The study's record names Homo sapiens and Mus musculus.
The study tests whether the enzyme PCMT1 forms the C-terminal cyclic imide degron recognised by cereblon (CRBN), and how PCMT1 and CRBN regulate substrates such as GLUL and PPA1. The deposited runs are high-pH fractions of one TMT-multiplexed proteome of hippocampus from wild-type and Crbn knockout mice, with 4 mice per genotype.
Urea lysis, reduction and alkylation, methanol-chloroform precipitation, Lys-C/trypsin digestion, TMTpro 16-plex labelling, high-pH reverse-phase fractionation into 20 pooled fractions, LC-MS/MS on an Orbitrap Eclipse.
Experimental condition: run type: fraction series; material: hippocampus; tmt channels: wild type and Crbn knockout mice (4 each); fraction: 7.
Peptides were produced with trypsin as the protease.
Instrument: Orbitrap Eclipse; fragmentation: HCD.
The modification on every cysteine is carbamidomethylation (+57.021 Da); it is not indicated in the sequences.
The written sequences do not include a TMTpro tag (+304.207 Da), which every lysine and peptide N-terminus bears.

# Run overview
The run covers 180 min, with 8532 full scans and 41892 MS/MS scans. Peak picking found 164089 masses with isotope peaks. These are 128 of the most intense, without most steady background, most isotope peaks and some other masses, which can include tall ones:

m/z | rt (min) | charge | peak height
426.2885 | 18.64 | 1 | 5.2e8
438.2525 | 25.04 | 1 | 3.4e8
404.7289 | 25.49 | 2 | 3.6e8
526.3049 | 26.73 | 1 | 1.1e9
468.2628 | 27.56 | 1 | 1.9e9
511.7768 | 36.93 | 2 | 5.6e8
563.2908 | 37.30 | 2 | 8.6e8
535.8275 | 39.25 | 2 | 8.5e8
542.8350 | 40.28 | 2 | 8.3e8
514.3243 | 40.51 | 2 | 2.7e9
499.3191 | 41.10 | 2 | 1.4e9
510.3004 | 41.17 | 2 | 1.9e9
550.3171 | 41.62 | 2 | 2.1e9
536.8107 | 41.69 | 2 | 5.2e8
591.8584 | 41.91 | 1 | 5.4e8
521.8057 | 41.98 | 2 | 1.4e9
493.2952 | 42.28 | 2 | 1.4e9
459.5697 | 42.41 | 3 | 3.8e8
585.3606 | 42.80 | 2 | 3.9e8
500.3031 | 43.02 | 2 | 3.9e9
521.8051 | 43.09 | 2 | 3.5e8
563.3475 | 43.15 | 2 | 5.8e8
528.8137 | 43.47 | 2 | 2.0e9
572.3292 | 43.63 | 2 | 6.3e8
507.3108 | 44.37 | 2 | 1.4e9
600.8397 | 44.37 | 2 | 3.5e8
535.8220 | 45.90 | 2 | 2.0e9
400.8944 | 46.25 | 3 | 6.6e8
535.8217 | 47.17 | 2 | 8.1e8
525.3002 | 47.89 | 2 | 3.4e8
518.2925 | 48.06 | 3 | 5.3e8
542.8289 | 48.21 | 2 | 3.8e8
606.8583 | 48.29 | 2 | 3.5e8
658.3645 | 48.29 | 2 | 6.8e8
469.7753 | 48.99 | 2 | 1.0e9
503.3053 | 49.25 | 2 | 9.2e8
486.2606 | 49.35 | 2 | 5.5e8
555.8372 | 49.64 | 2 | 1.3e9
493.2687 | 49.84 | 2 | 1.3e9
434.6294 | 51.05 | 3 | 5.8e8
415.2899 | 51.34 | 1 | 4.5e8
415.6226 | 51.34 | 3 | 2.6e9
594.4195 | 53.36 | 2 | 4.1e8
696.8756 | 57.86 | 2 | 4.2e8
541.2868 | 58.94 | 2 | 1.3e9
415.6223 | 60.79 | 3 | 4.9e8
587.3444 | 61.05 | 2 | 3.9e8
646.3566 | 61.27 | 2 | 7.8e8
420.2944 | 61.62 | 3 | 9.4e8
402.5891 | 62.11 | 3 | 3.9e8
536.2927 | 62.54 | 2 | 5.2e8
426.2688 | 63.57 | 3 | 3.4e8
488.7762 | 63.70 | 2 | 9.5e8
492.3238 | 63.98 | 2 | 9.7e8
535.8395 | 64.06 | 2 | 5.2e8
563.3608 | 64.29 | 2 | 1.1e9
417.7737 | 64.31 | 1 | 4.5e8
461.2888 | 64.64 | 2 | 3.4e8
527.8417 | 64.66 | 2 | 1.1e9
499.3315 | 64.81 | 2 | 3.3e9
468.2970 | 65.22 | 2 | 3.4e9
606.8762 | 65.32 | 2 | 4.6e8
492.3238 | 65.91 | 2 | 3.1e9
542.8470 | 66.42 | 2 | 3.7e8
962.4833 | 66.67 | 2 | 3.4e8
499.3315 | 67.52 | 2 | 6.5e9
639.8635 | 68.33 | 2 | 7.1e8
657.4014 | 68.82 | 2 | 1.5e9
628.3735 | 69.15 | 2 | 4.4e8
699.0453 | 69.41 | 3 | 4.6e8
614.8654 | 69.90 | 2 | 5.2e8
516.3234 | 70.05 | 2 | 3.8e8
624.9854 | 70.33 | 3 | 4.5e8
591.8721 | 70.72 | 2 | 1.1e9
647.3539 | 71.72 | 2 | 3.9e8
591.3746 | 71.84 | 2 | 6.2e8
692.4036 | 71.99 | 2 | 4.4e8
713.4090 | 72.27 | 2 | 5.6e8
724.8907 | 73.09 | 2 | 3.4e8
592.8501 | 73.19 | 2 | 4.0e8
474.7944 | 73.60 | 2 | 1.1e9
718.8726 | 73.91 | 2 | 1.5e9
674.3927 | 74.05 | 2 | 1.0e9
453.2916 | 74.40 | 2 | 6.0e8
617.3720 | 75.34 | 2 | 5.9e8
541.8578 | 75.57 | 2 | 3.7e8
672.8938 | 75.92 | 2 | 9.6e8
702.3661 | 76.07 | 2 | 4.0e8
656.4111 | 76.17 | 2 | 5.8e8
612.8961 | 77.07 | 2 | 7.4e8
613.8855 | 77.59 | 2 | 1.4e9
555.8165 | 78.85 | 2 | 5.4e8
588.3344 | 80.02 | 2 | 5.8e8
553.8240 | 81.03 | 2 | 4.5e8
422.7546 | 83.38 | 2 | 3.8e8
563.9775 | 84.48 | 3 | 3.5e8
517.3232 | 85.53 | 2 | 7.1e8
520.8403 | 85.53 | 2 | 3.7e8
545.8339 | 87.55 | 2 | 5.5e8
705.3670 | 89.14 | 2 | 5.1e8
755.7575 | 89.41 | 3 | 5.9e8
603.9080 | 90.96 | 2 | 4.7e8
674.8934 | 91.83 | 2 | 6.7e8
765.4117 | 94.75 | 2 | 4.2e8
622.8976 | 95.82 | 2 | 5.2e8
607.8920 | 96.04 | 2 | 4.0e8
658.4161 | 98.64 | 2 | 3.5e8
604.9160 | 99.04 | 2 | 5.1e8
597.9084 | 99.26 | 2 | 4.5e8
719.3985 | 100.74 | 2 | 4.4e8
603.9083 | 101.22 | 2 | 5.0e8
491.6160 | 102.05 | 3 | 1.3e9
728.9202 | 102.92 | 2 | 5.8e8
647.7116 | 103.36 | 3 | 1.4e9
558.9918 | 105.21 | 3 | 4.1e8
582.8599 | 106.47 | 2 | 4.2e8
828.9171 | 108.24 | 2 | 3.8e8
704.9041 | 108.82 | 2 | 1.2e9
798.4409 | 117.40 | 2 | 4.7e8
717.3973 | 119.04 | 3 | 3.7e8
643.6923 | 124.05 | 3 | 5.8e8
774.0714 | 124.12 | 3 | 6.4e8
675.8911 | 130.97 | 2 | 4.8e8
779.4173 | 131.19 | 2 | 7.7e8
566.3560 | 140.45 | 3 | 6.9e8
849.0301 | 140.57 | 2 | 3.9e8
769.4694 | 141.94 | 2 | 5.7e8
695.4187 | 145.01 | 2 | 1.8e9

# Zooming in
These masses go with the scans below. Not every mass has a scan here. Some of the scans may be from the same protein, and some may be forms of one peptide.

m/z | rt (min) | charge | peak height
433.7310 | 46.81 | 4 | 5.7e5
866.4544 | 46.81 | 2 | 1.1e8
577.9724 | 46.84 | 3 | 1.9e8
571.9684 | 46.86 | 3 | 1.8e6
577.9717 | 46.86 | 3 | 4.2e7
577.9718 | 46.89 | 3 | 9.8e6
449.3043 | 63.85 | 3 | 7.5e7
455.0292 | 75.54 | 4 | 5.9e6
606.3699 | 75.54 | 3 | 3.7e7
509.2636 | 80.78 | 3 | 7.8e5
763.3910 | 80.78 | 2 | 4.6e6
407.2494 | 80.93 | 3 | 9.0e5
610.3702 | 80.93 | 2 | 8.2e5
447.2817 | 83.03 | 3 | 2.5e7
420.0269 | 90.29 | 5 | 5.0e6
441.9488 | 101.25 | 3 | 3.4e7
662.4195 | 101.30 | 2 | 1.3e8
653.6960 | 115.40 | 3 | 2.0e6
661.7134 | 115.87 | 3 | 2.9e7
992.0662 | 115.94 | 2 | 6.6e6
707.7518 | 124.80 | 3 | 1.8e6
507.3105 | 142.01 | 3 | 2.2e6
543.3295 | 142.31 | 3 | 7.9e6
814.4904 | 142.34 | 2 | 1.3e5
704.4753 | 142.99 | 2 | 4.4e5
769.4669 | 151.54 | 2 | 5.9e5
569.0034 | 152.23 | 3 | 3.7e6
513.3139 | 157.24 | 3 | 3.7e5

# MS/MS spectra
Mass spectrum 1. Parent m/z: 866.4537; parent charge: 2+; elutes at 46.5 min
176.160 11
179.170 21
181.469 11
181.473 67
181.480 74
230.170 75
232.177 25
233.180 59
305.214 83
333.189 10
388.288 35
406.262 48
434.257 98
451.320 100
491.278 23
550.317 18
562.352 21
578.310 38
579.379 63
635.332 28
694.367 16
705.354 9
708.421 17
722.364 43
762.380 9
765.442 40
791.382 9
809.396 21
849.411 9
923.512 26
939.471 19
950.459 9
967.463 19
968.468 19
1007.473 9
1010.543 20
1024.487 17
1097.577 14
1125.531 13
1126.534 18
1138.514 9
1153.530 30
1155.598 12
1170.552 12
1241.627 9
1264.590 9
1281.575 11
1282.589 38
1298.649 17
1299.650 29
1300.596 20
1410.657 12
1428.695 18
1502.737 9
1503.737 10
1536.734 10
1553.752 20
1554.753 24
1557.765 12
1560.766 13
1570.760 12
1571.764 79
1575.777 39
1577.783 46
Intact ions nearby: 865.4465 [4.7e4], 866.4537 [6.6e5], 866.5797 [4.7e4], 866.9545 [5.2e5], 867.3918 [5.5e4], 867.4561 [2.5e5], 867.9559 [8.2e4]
Assignment: EGSGSSGTGEQK
Reliability: 99%
Other contenders: none
From: Stress-70 protein, mitochondrial (Hspa9, P38647)
Peak assignments:
m/z 451.32: y1+
m/z 579.38: y2+
m/z 708.42: y3+
m/z 765.44: y4+
m/z 923.51: y6+
m/z 1010.54: y7+
m/z 1097.58: y8+
m/z 1241.63: y10+
m/z 1298.65: y11+
m/z 434.26: b1+
m/z 491.28: b2+
m/z 578.31: b3+
m/z 635.33: b4+
m/z 722.36: b5+
m/z 809.40: b6+
m/z 967.46: b8+
m/z 1024.49: b9+
m/z 1153.53: b10+
m/z 562.35: y2-NH3+
m/z 791.38: b6-H2O+
m/z 406.26: a1+
m/z 550.32: a3+
m/z 694.37: a5+
m/z 939.47: a8+
m/z 1125.53: a10+
m/z 305.21: whole tag
m/z 968.47: b8+ isotope
m/z 1126.53: a10+ isotope

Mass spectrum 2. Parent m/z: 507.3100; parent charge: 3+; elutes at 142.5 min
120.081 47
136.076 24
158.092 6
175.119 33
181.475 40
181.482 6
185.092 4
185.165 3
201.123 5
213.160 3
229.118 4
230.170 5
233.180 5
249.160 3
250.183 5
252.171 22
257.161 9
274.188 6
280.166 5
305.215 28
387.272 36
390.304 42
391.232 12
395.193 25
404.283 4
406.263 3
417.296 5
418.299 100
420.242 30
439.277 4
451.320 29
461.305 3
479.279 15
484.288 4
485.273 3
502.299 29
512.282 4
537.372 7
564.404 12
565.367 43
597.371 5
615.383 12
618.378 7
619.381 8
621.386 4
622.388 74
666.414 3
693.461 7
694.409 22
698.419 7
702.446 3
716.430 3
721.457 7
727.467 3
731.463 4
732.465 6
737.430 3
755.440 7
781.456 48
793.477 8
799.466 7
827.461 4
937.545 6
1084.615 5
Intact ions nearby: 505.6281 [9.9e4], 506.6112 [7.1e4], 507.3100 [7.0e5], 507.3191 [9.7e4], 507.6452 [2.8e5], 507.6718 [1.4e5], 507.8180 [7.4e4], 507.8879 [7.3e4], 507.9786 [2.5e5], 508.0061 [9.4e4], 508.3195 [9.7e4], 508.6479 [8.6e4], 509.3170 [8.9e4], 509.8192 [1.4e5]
Assignment: IFGVT[Dehydrated]TLDIVR
Reliability: 65%
Other contenders: IFGVTT[Dehydrated]LDIVR, probability 25%
From: Malate dehydrogenase, mitochondrial (Mdh2, P08249)
Peak assignments under the best match:
m/z 175.12: y1+
m/z 274.19: y2+
m/z 387.27: y3+
m/z 502.30: y4+
m/z 615.38: y5+
m/z 716.43: y6+
m/z 799.47: y7+
m/z 418.30: b1+
m/z 565.37: b2+
m/z 622.39: b3+
m/z 721.46: b4+
m/z 158.09: y1-NH3+
m/z 257.16: y2-NH3+
m/z 484.29: y4-H2O+
m/z 485.27: y4-NH3+
m/z 597.37: y5-H2O+
m/z 698.42: y6-H2O+
m/z 781.46: y7-H2O+
m/z 391.23: y7-H2O++
m/z 937.55: y9-H2O+
m/z 1084.62: y10-H2O+
m/z 390.30: a1+
m/z 537.37: a2+
m/z 693.46: a4+
m/z 185.09: int. T[Dehydrated]T
m/z 185.17: int. IV-CO
m/z 201.12: int. LD-CO
m/z 213.16: int. IV
m/z 229.12: int. LD
m/z 120.08: imm. F
m/z 305.22: whole tag

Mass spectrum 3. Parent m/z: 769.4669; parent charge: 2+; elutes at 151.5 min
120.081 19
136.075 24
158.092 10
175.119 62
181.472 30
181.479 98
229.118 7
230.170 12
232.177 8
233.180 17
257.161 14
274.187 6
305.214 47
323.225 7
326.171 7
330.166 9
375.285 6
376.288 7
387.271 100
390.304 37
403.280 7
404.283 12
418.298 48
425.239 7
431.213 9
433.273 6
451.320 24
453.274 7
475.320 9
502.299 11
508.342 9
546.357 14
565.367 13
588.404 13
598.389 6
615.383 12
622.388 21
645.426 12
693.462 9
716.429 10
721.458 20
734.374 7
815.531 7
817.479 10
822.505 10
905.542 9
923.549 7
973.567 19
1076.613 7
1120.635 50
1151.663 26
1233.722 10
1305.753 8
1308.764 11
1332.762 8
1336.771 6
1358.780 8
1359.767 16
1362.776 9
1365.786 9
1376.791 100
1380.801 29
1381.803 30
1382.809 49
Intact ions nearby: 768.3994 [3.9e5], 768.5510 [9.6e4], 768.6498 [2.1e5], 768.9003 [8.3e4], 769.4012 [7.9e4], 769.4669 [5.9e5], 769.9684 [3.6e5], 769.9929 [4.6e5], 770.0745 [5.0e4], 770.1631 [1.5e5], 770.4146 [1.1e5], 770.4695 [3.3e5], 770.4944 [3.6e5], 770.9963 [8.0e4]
Assignment: IFGVTTLDIVR
Reliability: 99%
Other contenders: none
From: Malate dehydrogenase, mitochondrial (Mdh2, P08249)
Peak assignments:
m/z 175.12: y1+
m/z 274.19: y2+
m/z 387.27: y3+
m/z 502.30: y4+
m/z 615.38: y5+
m/z 716.43: y6+
m/z 817.48: y7+
m/z 973.57: y9+
m/z 1120.64: y10+
m/z 418.30: b1+
m/z 565.37: b2+
m/z 622.39: b3+
m/z 721.46: b4+
m/z 822.51: b5+
m/z 923.55: b6+
m/z 1151.66: b8+
m/z 158.09: y1-NH3+
m/z 257.16: y2-NH3+
m/z 905.54: b6-H2O+
m/z 390.30: a1+
m/z 693.46: a4+
m/z 229.12: int. LD
m/z 330.17: int. TLD
m/z 431.21: int. TTLD
m/z 120.08: imm. F
m/z 305.21: whole tag

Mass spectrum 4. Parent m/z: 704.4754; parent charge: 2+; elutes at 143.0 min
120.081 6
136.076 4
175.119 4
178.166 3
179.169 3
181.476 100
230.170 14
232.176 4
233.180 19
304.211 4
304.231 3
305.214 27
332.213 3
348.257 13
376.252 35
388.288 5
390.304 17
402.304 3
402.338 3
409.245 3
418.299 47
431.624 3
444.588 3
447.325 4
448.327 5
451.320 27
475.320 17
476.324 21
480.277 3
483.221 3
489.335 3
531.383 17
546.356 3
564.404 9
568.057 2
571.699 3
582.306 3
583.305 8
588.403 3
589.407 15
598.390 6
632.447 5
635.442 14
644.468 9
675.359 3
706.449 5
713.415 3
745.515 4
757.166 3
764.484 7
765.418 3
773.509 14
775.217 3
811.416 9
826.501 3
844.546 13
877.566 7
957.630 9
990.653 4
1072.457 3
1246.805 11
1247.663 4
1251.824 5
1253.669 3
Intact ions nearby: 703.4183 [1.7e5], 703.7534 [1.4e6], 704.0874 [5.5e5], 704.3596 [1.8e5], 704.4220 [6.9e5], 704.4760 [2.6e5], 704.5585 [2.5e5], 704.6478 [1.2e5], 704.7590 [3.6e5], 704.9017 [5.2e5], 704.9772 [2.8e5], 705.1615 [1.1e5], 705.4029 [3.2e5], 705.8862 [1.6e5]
Assignment: LLLEALK
Reliability: 25%
Other contenders: LILEALK, probability 25%; LLIEALK, probability 25%; LLIEAIK, probability 25%
From: Single-strand DNA endonuclease ASTE1 (Aste1, Q8BIR2) (or a close relative)
Peak assignments under the best match:
m/z 451.32: y1+
m/z 564.40: y2+
m/z 635.44: y3+
m/z 764.48: y4+
m/z 877.57: y5+
m/z 990.65: y6+
m/z 418.30: b1+
m/z 531.38: b2+
m/z 644.47: b3+
m/z 773.51: b4+
m/z 844.55: b5+
m/z 957.63: b6+
m/z 390.30: a1+
m/z 745.52: a4+
m/z 305.21: whole tag

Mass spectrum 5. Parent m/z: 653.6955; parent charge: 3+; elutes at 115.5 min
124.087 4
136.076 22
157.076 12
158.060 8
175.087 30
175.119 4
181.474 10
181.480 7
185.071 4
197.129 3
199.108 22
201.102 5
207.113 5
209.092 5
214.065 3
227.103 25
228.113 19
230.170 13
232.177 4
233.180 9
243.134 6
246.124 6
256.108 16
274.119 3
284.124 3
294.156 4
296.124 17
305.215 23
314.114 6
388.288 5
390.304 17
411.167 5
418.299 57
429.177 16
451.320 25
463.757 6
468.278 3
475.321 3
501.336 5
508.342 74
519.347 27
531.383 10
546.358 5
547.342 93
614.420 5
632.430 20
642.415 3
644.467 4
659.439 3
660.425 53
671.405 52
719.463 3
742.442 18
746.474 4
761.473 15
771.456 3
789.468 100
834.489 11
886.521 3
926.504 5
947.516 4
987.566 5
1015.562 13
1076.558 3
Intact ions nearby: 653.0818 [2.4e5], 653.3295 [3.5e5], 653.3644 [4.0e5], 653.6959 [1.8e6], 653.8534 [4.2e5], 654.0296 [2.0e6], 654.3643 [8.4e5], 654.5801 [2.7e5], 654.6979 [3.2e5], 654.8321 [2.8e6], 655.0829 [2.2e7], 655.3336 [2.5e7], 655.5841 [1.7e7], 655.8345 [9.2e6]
Assignment: unidentified

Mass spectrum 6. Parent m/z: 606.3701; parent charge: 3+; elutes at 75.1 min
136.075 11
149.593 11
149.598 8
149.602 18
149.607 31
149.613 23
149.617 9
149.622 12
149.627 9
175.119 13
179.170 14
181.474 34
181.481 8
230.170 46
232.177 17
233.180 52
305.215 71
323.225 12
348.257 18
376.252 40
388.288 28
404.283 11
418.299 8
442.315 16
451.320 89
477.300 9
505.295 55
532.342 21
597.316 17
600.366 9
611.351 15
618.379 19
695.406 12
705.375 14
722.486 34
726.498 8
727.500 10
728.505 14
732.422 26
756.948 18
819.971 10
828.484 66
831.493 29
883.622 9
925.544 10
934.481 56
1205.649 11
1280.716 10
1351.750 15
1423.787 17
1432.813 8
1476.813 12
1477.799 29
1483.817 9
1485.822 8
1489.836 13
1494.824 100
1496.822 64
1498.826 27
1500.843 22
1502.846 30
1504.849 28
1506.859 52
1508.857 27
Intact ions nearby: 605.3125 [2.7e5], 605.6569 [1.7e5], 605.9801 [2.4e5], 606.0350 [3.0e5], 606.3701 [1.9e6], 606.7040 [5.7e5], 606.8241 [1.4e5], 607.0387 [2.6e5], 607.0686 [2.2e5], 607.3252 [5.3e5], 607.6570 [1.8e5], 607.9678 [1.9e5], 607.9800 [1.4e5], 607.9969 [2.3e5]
Assignment: AELNSDKK
Reliability: 99%
Other contenders: none
From: AP-1 complex subunit beta-1 (Ap1b1, O35643)
Peak assignments:
m/z 451.32: y1+
m/z 883.62: y2+
m/z 442.32: y2++
m/z 600.37: y5++
m/z 376.25: b1+
m/z 505.30: b2+
m/z 618.38: b3+
m/z 732.42: b4+
m/z 934.48: b6+
m/z 348.26: a1+
m/z 477.30: a2+
m/z 305.22: whole tag

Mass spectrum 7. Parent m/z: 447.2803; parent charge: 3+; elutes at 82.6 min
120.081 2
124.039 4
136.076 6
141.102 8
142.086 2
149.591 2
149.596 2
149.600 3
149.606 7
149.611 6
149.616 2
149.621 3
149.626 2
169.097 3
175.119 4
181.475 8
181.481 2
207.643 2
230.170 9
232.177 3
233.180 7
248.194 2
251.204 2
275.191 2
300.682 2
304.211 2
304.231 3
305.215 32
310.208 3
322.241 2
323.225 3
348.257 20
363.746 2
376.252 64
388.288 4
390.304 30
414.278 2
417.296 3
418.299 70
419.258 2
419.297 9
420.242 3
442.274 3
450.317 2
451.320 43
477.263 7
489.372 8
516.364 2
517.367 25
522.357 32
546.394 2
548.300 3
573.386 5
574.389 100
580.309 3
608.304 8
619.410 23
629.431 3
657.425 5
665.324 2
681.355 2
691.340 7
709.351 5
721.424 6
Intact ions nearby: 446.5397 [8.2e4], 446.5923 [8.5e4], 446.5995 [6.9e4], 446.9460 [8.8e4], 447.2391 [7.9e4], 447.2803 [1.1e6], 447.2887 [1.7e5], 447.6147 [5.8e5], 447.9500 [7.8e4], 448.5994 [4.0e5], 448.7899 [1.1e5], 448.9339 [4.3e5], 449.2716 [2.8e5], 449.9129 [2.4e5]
Assignment: LVGM[Oxidation]PAK
Reliability: 99%
Other contenders: none
From: Stress-70 protein, mitochondrial (Hspa9, P38647)
Peak assignments:
m/z 451.32: y1+
m/z 522.36: y2+
m/z 619.41: y3+
m/z 310.21: y3++
m/z 418.30: b1+
m/z 517.37: b2+
m/z 574.39: b3+
m/z 721.42: b4+
m/z 657.43: b4-CH4SO+
m/z 390.30: a1+
m/z 489.37: a2+
m/z 546.39: a3+
m/z 141.10: int. PA-CO
m/z 169.10: int. PA
m/z 305.22: whole tag

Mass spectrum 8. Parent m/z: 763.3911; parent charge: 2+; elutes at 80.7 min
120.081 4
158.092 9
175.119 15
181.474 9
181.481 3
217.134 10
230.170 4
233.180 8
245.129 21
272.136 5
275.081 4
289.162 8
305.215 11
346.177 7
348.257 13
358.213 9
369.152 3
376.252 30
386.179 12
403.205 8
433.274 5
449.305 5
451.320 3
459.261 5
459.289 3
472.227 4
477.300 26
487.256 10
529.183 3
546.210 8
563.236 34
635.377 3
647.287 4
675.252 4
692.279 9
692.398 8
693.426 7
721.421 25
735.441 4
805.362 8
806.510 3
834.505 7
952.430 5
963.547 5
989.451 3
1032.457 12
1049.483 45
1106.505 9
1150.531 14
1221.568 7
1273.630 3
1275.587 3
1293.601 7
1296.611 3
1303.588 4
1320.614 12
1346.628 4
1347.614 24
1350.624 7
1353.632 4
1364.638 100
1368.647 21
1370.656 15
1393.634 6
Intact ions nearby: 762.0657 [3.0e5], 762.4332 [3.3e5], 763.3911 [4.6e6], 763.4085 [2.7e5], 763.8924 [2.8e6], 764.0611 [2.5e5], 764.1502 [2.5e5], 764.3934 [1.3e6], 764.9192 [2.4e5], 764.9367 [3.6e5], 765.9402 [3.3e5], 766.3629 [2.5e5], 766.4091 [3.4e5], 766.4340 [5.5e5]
Assignment: ATPFIECNGGR
Reliability: 99%
Other contenders: none
From: Collagen alpha-2(IV) chain (Col4a2, P08122)
Peak assignments:
m/z 175.12: y1+
m/z 289.16: y3+
m/z 403.21: y4+
m/z 563.24: y5+
m/z 692.28: y6+
m/z 805.36: y7+
m/z 952.43: y8+
m/z 1049.48: y9+
m/z 1150.53: y10+
m/z 376.25: b1+
m/z 477.30: b2+
m/z 721.42: b4+
m/z 834.51: b5+
m/z 963.55: b6+
m/z 158.09: y1-NH3+
m/z 272.14: y3-NH3+
m/z 386.18: y4-NH3+
m/z 546.21: y5-NH3+
m/z 675.25: y6-NH3+
m/z 1032.46: y9-NH3+
m/z 459.29: b2-H2O+
m/z 348.26: a1+
m/z 449.31: a2+
m/z 693.43: a4+
m/z 806.51: a5+
m/z 217.13: int. PF-CO
m/z 245.13: int. PF
m/z 275.08: int. CN
m/z 346.18: int. TPF
m/z 358.21: int. PFI
m/z 459.26: int. TPFI
m/z 487.26: int. PFIE
m/z 647.29: int. PFIEC
m/z 120.08: imm. F
m/z 305.22: whole tag

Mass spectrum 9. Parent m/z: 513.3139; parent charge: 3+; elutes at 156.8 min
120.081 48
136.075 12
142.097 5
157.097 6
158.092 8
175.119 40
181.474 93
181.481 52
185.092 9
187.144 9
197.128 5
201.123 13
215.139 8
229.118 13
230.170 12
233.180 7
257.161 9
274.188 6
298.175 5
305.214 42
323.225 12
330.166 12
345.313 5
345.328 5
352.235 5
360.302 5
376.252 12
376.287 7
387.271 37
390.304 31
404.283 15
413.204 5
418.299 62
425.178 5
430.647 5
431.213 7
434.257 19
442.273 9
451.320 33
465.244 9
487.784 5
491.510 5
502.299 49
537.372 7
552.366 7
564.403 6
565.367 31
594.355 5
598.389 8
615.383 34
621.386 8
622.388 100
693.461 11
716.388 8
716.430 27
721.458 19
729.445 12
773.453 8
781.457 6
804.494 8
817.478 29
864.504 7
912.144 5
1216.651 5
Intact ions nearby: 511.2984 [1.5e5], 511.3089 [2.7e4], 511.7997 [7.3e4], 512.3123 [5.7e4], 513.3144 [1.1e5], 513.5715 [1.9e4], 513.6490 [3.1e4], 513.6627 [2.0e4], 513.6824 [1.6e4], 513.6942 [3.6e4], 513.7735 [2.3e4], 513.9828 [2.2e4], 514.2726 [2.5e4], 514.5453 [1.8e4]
Same neutral mass as scan 3, at another charge, but 5 min later. Shared peaks include that scan's b4+, y1+, y2+, y3+, y4+, y5+, y6+ and y7+.
Assignment: IFGVTTLDIVR
Reliability: 99%
Other contenders: none
From: Malate dehydrogenase, mitochondrial (Mdh2, P08249)
Peak assignments:
m/z 175.12: y1+
m/z 274.19: y2+
m/z 387.27: y3+
m/z 502.30: y4+
m/z 615.38: y5+
m/z 716.43: y6+
m/z 817.48: y7+
m/z 418.30: b1+
m/z 565.37: b2+
m/z 622.39: b3+
m/z 721.46: b4+
m/z 158.09: y1-NH3+
m/z 257.16: y2-NH3+
m/z 804.49: b5-H2O+
m/z 390.30: a1+
m/z 537.37: a2+
m/z 693.46: a4+
m/z 157.10: int. GV
m/z 187.14: int. TL-CO
m/z 197.13: int. TL-H2O
m/z 201.12: int. VT
m/z 215.14: int. TL
m/z 229.12: int. LD
m/z 330.17: int. TLD
m/z 431.21: int. TTLD
m/z 120.08: imm. F
m/z 305.21: whole tag

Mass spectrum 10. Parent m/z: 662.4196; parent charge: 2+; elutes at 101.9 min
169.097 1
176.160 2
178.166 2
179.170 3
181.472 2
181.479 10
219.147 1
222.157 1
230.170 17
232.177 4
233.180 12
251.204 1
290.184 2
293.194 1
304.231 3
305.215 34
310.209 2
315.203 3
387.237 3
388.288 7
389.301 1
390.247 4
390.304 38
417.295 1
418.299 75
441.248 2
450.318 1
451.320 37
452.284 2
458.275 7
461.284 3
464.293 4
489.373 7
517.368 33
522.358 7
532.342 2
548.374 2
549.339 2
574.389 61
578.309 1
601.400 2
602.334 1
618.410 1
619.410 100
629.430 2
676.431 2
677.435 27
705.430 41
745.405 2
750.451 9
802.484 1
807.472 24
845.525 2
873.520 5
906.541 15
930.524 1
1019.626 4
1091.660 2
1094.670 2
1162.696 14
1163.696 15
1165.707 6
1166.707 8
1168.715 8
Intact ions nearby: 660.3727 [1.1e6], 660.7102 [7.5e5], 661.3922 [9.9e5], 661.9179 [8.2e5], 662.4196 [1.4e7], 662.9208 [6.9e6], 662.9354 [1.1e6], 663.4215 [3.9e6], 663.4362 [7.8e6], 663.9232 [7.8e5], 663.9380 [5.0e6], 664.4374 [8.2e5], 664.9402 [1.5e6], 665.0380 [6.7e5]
Against scan 7, the neutral mass is about 15.99 Da lighter. Shared peaks include that scan's b1+, b2+, b3+, y1+, y2+ and y3+. Shifted by that mass: that scan's b4+ to 705.43.
Assignment: LVGMPAK
Reliability: 99%
Other contenders: none
From: Stress-70 protein, mitochondrial (Hspa9, P38647)
Peak assignments:
m/z 451.32: y1+
m/z 522.36: y2+
m/z 619.41: y3+
m/z 750.45: y4+
m/z 807.47: y5+
m/z 906.54: y6+
m/z 418.30: b1+
m/z 517.37: b2+
m/z 574.39: b3+
m/z 705.43: b4+
m/z 802.48: b5+
m/z 873.52: b6+
m/z 601.40: y3-H2O+
m/z 390.30: a1+
m/z 489.37: a2+
m/z 677.44: a4+
m/z 845.53: a6+
m/z 169.10: int. PA
m/z 305.22: whole tag

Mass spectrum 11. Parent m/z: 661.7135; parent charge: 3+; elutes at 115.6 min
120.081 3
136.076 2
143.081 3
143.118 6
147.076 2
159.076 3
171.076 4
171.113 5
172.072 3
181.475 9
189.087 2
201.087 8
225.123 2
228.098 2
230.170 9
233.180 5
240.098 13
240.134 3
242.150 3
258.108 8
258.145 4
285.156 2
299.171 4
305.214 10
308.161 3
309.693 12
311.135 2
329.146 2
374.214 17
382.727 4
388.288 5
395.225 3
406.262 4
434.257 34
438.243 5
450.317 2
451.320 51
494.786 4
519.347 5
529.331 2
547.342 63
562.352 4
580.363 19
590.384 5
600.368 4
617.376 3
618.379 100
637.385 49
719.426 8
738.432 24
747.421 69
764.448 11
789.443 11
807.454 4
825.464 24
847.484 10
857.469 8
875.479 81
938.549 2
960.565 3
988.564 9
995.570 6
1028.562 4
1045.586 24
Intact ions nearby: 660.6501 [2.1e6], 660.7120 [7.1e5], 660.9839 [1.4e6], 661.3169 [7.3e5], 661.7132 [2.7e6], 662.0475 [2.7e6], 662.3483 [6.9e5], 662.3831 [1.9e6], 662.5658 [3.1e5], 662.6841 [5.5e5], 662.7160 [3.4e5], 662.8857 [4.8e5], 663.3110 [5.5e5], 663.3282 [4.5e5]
Assignment: ELAEQLGLSTGEK
Reliability: 99%
Other contenders: none
From: Eukaryotic translation initiation factor 3 subunit G (Eif3g, Q9Z1D1)
Peak assignments:
m/z 451.32: y1+
m/z 580.36: y2+
m/z 637.39: y3+
m/z 738.43: y4+
m/z 825.46: y5+
m/z 938.55: y6+
m/z 995.57: y7+
m/z 434.26: b1+
m/z 547.34: b2+
m/z 618.38: b3+
m/z 747.42: b4+
m/z 875.48: b5+
m/z 988.56: b6+
m/z 1045.59: b7+
m/z 562.35: y2-H2O+
m/z 807.45: y5-H2O+
m/z 529.33: b2-H2O+
m/z 600.37: b3-H2O+
m/z 857.47: b5-H2O+
m/z 1028.56: b7-NH3+
m/z 406.26: a1+
m/z 519.35: a2+
m/z 590.38: a3+
m/z 719.43: a4+
m/z 847.48: a5+
m/z 960.57: a6+
m/z 143.12: int. LG-CO
m/z 159.08: int. TG
m/z 171.08: int. ST-H2O
m/z 171.11: int. LG
m/z 189.09: int. ST
m/z 201.09: int. AE
m/z 240.10: int. EQ-H2O
m/z 240.13: int. GLS-H2O
m/z 242.15: int. QL
m/z 258.11: int. EQ
m/z 258.15: int. GLS
m/z 299.17: int. QLG
m/z 311.14: int. AEQ-H2O
m/z 329.15: int. AEQ
m/z 305.21: whole tag

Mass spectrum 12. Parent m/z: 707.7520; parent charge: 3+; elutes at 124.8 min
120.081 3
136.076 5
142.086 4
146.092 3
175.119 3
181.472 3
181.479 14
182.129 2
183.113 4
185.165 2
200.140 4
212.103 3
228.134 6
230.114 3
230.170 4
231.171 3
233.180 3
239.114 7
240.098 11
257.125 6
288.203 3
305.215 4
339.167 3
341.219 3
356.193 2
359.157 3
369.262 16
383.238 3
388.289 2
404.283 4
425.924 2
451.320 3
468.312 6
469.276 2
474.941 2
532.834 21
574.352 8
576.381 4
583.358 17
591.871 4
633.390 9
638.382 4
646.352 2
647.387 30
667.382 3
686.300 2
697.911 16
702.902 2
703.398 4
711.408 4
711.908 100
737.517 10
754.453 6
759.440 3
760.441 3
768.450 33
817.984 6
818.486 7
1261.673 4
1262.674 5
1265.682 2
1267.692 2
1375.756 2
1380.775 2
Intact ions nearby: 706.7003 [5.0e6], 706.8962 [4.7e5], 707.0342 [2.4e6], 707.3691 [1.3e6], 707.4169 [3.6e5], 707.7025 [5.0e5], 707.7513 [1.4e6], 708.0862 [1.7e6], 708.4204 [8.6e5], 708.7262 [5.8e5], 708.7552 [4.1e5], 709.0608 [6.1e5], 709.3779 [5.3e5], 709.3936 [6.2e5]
Assignment: KPTETQELVQQVL
Reliability: 99%
Other contenders: none
From: AP-1 complex subunit beta-1 (Ap1b1, O35643)
Peak assignments:
m/z 231.17: y2+
m/z 737.52: b1+
m/z 369.26: b1++
m/z 468.31: b3++
m/z 532.83: b4++
m/z 583.36: b5++
m/z 647.39: b6++
m/z 711.91: b7++
m/z 768.45: b8++
m/z 817.98: b9++
m/z 341.22: y3-H2O+
m/z 469.28: y4-H2O+
m/z 574.35: b5-H2O++
m/z 638.38: b6-H2O++
m/z 702.90: b7-H2O++
m/z 703.40: b7-NH3++
m/z 759.44: b8-H2O++
m/z 200.14: int. VQ-CO
m/z 212.10: int. TQ-H2O
m/z 228.13: int. VQ
m/z 230.11: int. TQ
m/z 257.13: int. QQ
m/z 356.19: int. VQQ
m/z 359.16: int. ETQ
m/z 686.30: int. PTETQE
m/z 305.22: whole tag
m/z 818.49: b9++ isotope

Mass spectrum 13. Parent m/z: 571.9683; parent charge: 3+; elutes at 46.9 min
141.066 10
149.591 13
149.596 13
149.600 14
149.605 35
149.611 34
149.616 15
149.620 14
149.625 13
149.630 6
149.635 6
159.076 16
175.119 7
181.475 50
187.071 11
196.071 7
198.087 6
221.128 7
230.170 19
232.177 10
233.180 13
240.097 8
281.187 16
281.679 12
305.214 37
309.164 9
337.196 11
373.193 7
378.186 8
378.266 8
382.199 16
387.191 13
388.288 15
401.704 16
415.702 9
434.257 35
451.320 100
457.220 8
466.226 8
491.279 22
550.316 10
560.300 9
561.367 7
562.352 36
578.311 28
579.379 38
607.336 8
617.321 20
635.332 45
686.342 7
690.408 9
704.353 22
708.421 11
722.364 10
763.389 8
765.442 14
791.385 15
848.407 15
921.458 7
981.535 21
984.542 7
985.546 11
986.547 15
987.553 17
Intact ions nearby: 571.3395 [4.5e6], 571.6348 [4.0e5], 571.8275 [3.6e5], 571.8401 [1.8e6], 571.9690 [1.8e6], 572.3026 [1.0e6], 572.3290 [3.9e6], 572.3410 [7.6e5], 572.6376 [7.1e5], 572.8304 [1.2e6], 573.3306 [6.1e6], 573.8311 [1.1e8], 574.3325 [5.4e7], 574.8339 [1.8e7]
Assignment: not identified

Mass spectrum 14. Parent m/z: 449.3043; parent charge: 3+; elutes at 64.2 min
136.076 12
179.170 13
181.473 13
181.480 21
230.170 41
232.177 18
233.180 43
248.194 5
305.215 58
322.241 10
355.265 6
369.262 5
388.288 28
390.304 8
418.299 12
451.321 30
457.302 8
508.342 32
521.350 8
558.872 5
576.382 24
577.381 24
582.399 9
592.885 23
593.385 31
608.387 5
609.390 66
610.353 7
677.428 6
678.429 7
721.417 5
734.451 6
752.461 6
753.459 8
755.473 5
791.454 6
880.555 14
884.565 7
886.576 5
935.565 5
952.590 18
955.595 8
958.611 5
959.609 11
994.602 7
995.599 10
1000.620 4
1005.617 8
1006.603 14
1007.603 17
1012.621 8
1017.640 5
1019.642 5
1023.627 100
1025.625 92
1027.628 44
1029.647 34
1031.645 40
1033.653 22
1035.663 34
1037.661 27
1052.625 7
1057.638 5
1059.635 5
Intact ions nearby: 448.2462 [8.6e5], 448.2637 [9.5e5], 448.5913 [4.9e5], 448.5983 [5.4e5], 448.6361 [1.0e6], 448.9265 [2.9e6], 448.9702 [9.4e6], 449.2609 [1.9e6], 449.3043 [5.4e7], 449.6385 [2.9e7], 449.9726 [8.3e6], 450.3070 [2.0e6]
Assignment: no confident match

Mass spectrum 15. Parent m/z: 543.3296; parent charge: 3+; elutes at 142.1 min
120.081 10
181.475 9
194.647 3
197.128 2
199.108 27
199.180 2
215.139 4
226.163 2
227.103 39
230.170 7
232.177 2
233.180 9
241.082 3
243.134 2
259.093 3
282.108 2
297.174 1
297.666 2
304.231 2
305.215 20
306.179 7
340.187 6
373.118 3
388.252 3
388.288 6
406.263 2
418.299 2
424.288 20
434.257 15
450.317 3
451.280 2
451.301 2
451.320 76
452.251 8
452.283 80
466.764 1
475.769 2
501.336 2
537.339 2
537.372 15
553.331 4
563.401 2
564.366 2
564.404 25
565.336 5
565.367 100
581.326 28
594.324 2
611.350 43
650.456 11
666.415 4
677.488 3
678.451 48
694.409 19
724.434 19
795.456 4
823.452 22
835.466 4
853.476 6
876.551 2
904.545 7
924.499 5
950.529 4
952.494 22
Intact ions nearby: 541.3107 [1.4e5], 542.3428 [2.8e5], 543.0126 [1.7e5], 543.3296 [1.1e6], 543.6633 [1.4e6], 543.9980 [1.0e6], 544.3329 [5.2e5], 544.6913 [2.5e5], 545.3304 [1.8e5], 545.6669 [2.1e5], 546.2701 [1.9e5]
Assignment: FLIPELCK
Reliability: 99%
Other contenders: none
From: Methylthioribulose-1-phosphate dehydratase (Apip, Q9WVQ5)
Peak assignments:
m/z 451.32: y1+
m/z 226.16: y1++
m/z 611.35: y2+
m/z 306.18: y2++
m/z 724.43: y3+
m/z 853.48: y4+
m/z 950.53: y5+
m/z 475.77: y5++
m/z 452.28: b1+
m/z 565.37: b2+
m/z 678.45: b3+
m/z 904.55: b5+
m/z 594.32: y2-NH3+
m/z 297.67: y2-NH3++
m/z 835.47: y4-H2O+
m/z 466.76: y5-H2O++
m/z 424.29: a1+
m/z 537.37: a2+
m/z 650.46: a3+
m/z 876.55: a5+
m/z 199.11: int. PE-CO
m/z 215.14: int. EL-CO
m/z 227.10: int. PE
m/z 243.13: int. EL
m/z 340.19: int. IPE
m/z 120.08: imm. F
m/z 305.22: whole tag

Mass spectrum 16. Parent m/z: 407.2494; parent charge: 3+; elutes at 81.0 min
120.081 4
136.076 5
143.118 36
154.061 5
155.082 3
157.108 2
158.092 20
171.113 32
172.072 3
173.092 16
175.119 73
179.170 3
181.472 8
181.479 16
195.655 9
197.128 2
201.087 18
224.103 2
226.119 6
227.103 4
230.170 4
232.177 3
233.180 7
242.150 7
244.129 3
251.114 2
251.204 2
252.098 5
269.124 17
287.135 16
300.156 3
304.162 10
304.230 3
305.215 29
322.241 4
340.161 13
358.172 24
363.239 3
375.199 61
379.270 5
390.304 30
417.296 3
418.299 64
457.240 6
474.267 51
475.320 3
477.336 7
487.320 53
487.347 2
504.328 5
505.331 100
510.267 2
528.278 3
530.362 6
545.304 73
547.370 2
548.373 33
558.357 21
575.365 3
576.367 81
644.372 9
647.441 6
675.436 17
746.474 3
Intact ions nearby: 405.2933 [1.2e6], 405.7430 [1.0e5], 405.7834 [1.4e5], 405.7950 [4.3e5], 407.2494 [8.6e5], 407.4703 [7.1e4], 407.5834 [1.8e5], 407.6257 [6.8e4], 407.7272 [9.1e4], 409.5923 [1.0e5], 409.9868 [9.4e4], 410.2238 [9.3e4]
Assignment: ISAVAVAER
Reliability: 99%
Other contenders: none
From: ATP-dependent RNA helicase A (Dhx9, O70133)
Peak assignments:
m/z 175.12: y1+
m/z 304.16: y2+
m/z 375.20: y3+
m/z 474.27: y4+
m/z 545.30: y5+
m/z 644.37: y6+
m/z 418.30: b1+
m/z 505.33: b2+
m/z 576.37: b3+
m/z 675.44: b4+
m/z 746.47: b5+
m/z 157.11: y1-H2O+
m/z 158.09: y1-NH3+
m/z 287.14: y2-NH3+
m/z 358.17: y3-NH3+
m/z 457.24: y4-NH3+
m/z 528.28: y5-NH3+
m/z 487.32: b2-H2O+
m/z 558.36: b3-H2O+
m/z 390.30: a1+
m/z 477.34: a2+
m/z 548.37: a3+
m/z 647.44: a4+
m/z 143.12: int. AV-CO
m/z 171.11: int. AV
m/z 173.09: int. AE-CO
m/z 201.09: int. AE
m/z 242.15: int. AVA
m/z 300.16: int. VAE
m/z 305.22: whole tag

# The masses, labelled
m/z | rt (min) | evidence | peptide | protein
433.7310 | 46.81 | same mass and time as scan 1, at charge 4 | EGSGSSGTGEQK | Hspa9
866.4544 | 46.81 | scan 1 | EGSGSSGTGEQK | Hspa9
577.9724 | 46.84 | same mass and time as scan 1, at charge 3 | EGSGSSGTGEQK | Hspa9
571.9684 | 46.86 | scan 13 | unassigned | -
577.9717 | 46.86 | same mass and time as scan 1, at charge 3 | EGSGSSGTGEQK | Hspa9
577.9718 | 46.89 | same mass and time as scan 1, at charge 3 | EGSGSSGTGEQK | Hspa9
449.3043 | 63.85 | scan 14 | unassigned | -
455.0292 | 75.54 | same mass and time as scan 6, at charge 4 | AELNSDKK | Ap1b1
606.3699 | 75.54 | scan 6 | AELNSDKK | Ap1b1
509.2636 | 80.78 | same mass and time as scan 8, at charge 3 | ATPFIECNGGR | Col4a2
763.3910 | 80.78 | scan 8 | ATPFIECNGGR | Col4a2
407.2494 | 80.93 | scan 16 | ISAVAVAER | Dhx9
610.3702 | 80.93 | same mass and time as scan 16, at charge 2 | ISAVAVAER | Dhx9
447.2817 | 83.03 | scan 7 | LVGM[Oxidation]PAK | Hspa9
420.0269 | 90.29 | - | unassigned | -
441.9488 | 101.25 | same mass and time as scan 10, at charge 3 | LVGMPAK | Hspa9
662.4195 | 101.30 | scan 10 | LVGMPAK | Hspa9
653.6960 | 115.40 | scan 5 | unassigned | -
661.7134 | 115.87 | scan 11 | ELAEQLGLSTGEK | Eif3g
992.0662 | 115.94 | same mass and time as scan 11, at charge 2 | ELAEQLGLSTGEK | Eif3g
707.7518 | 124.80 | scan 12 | KPTETQELVQQVL | Ap1b1
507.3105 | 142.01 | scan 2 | IFGVT[Dehydrated]TLDIVR (site uncertain) | Mdh2
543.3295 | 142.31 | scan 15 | FLIPELCK | Apip
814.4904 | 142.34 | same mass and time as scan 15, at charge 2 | FLIPELCK | Apip
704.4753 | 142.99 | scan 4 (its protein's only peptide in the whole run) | LLLEALK (I or L uncertain) | Aste1 (or a close relative) (rests on one peptide)
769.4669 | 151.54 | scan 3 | IFGVTTLDIVR | Mdh2
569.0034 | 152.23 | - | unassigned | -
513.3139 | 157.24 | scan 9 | IFGVTTLDIVR | Mdh2

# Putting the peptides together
- Scans 1, 7 and 10: 2 peptides of Stress-70 protein, mitochondrial (Hspa9, P38647). These scans cover residues 100-106 and 660-671 of its 679 residues.
- Scans 6 and 12: 2 peptides of AP-1 complex subunit beta-1 (Ap1b1, O35643). These scans cover residues 20-27 and 495-507 of its 943 residues.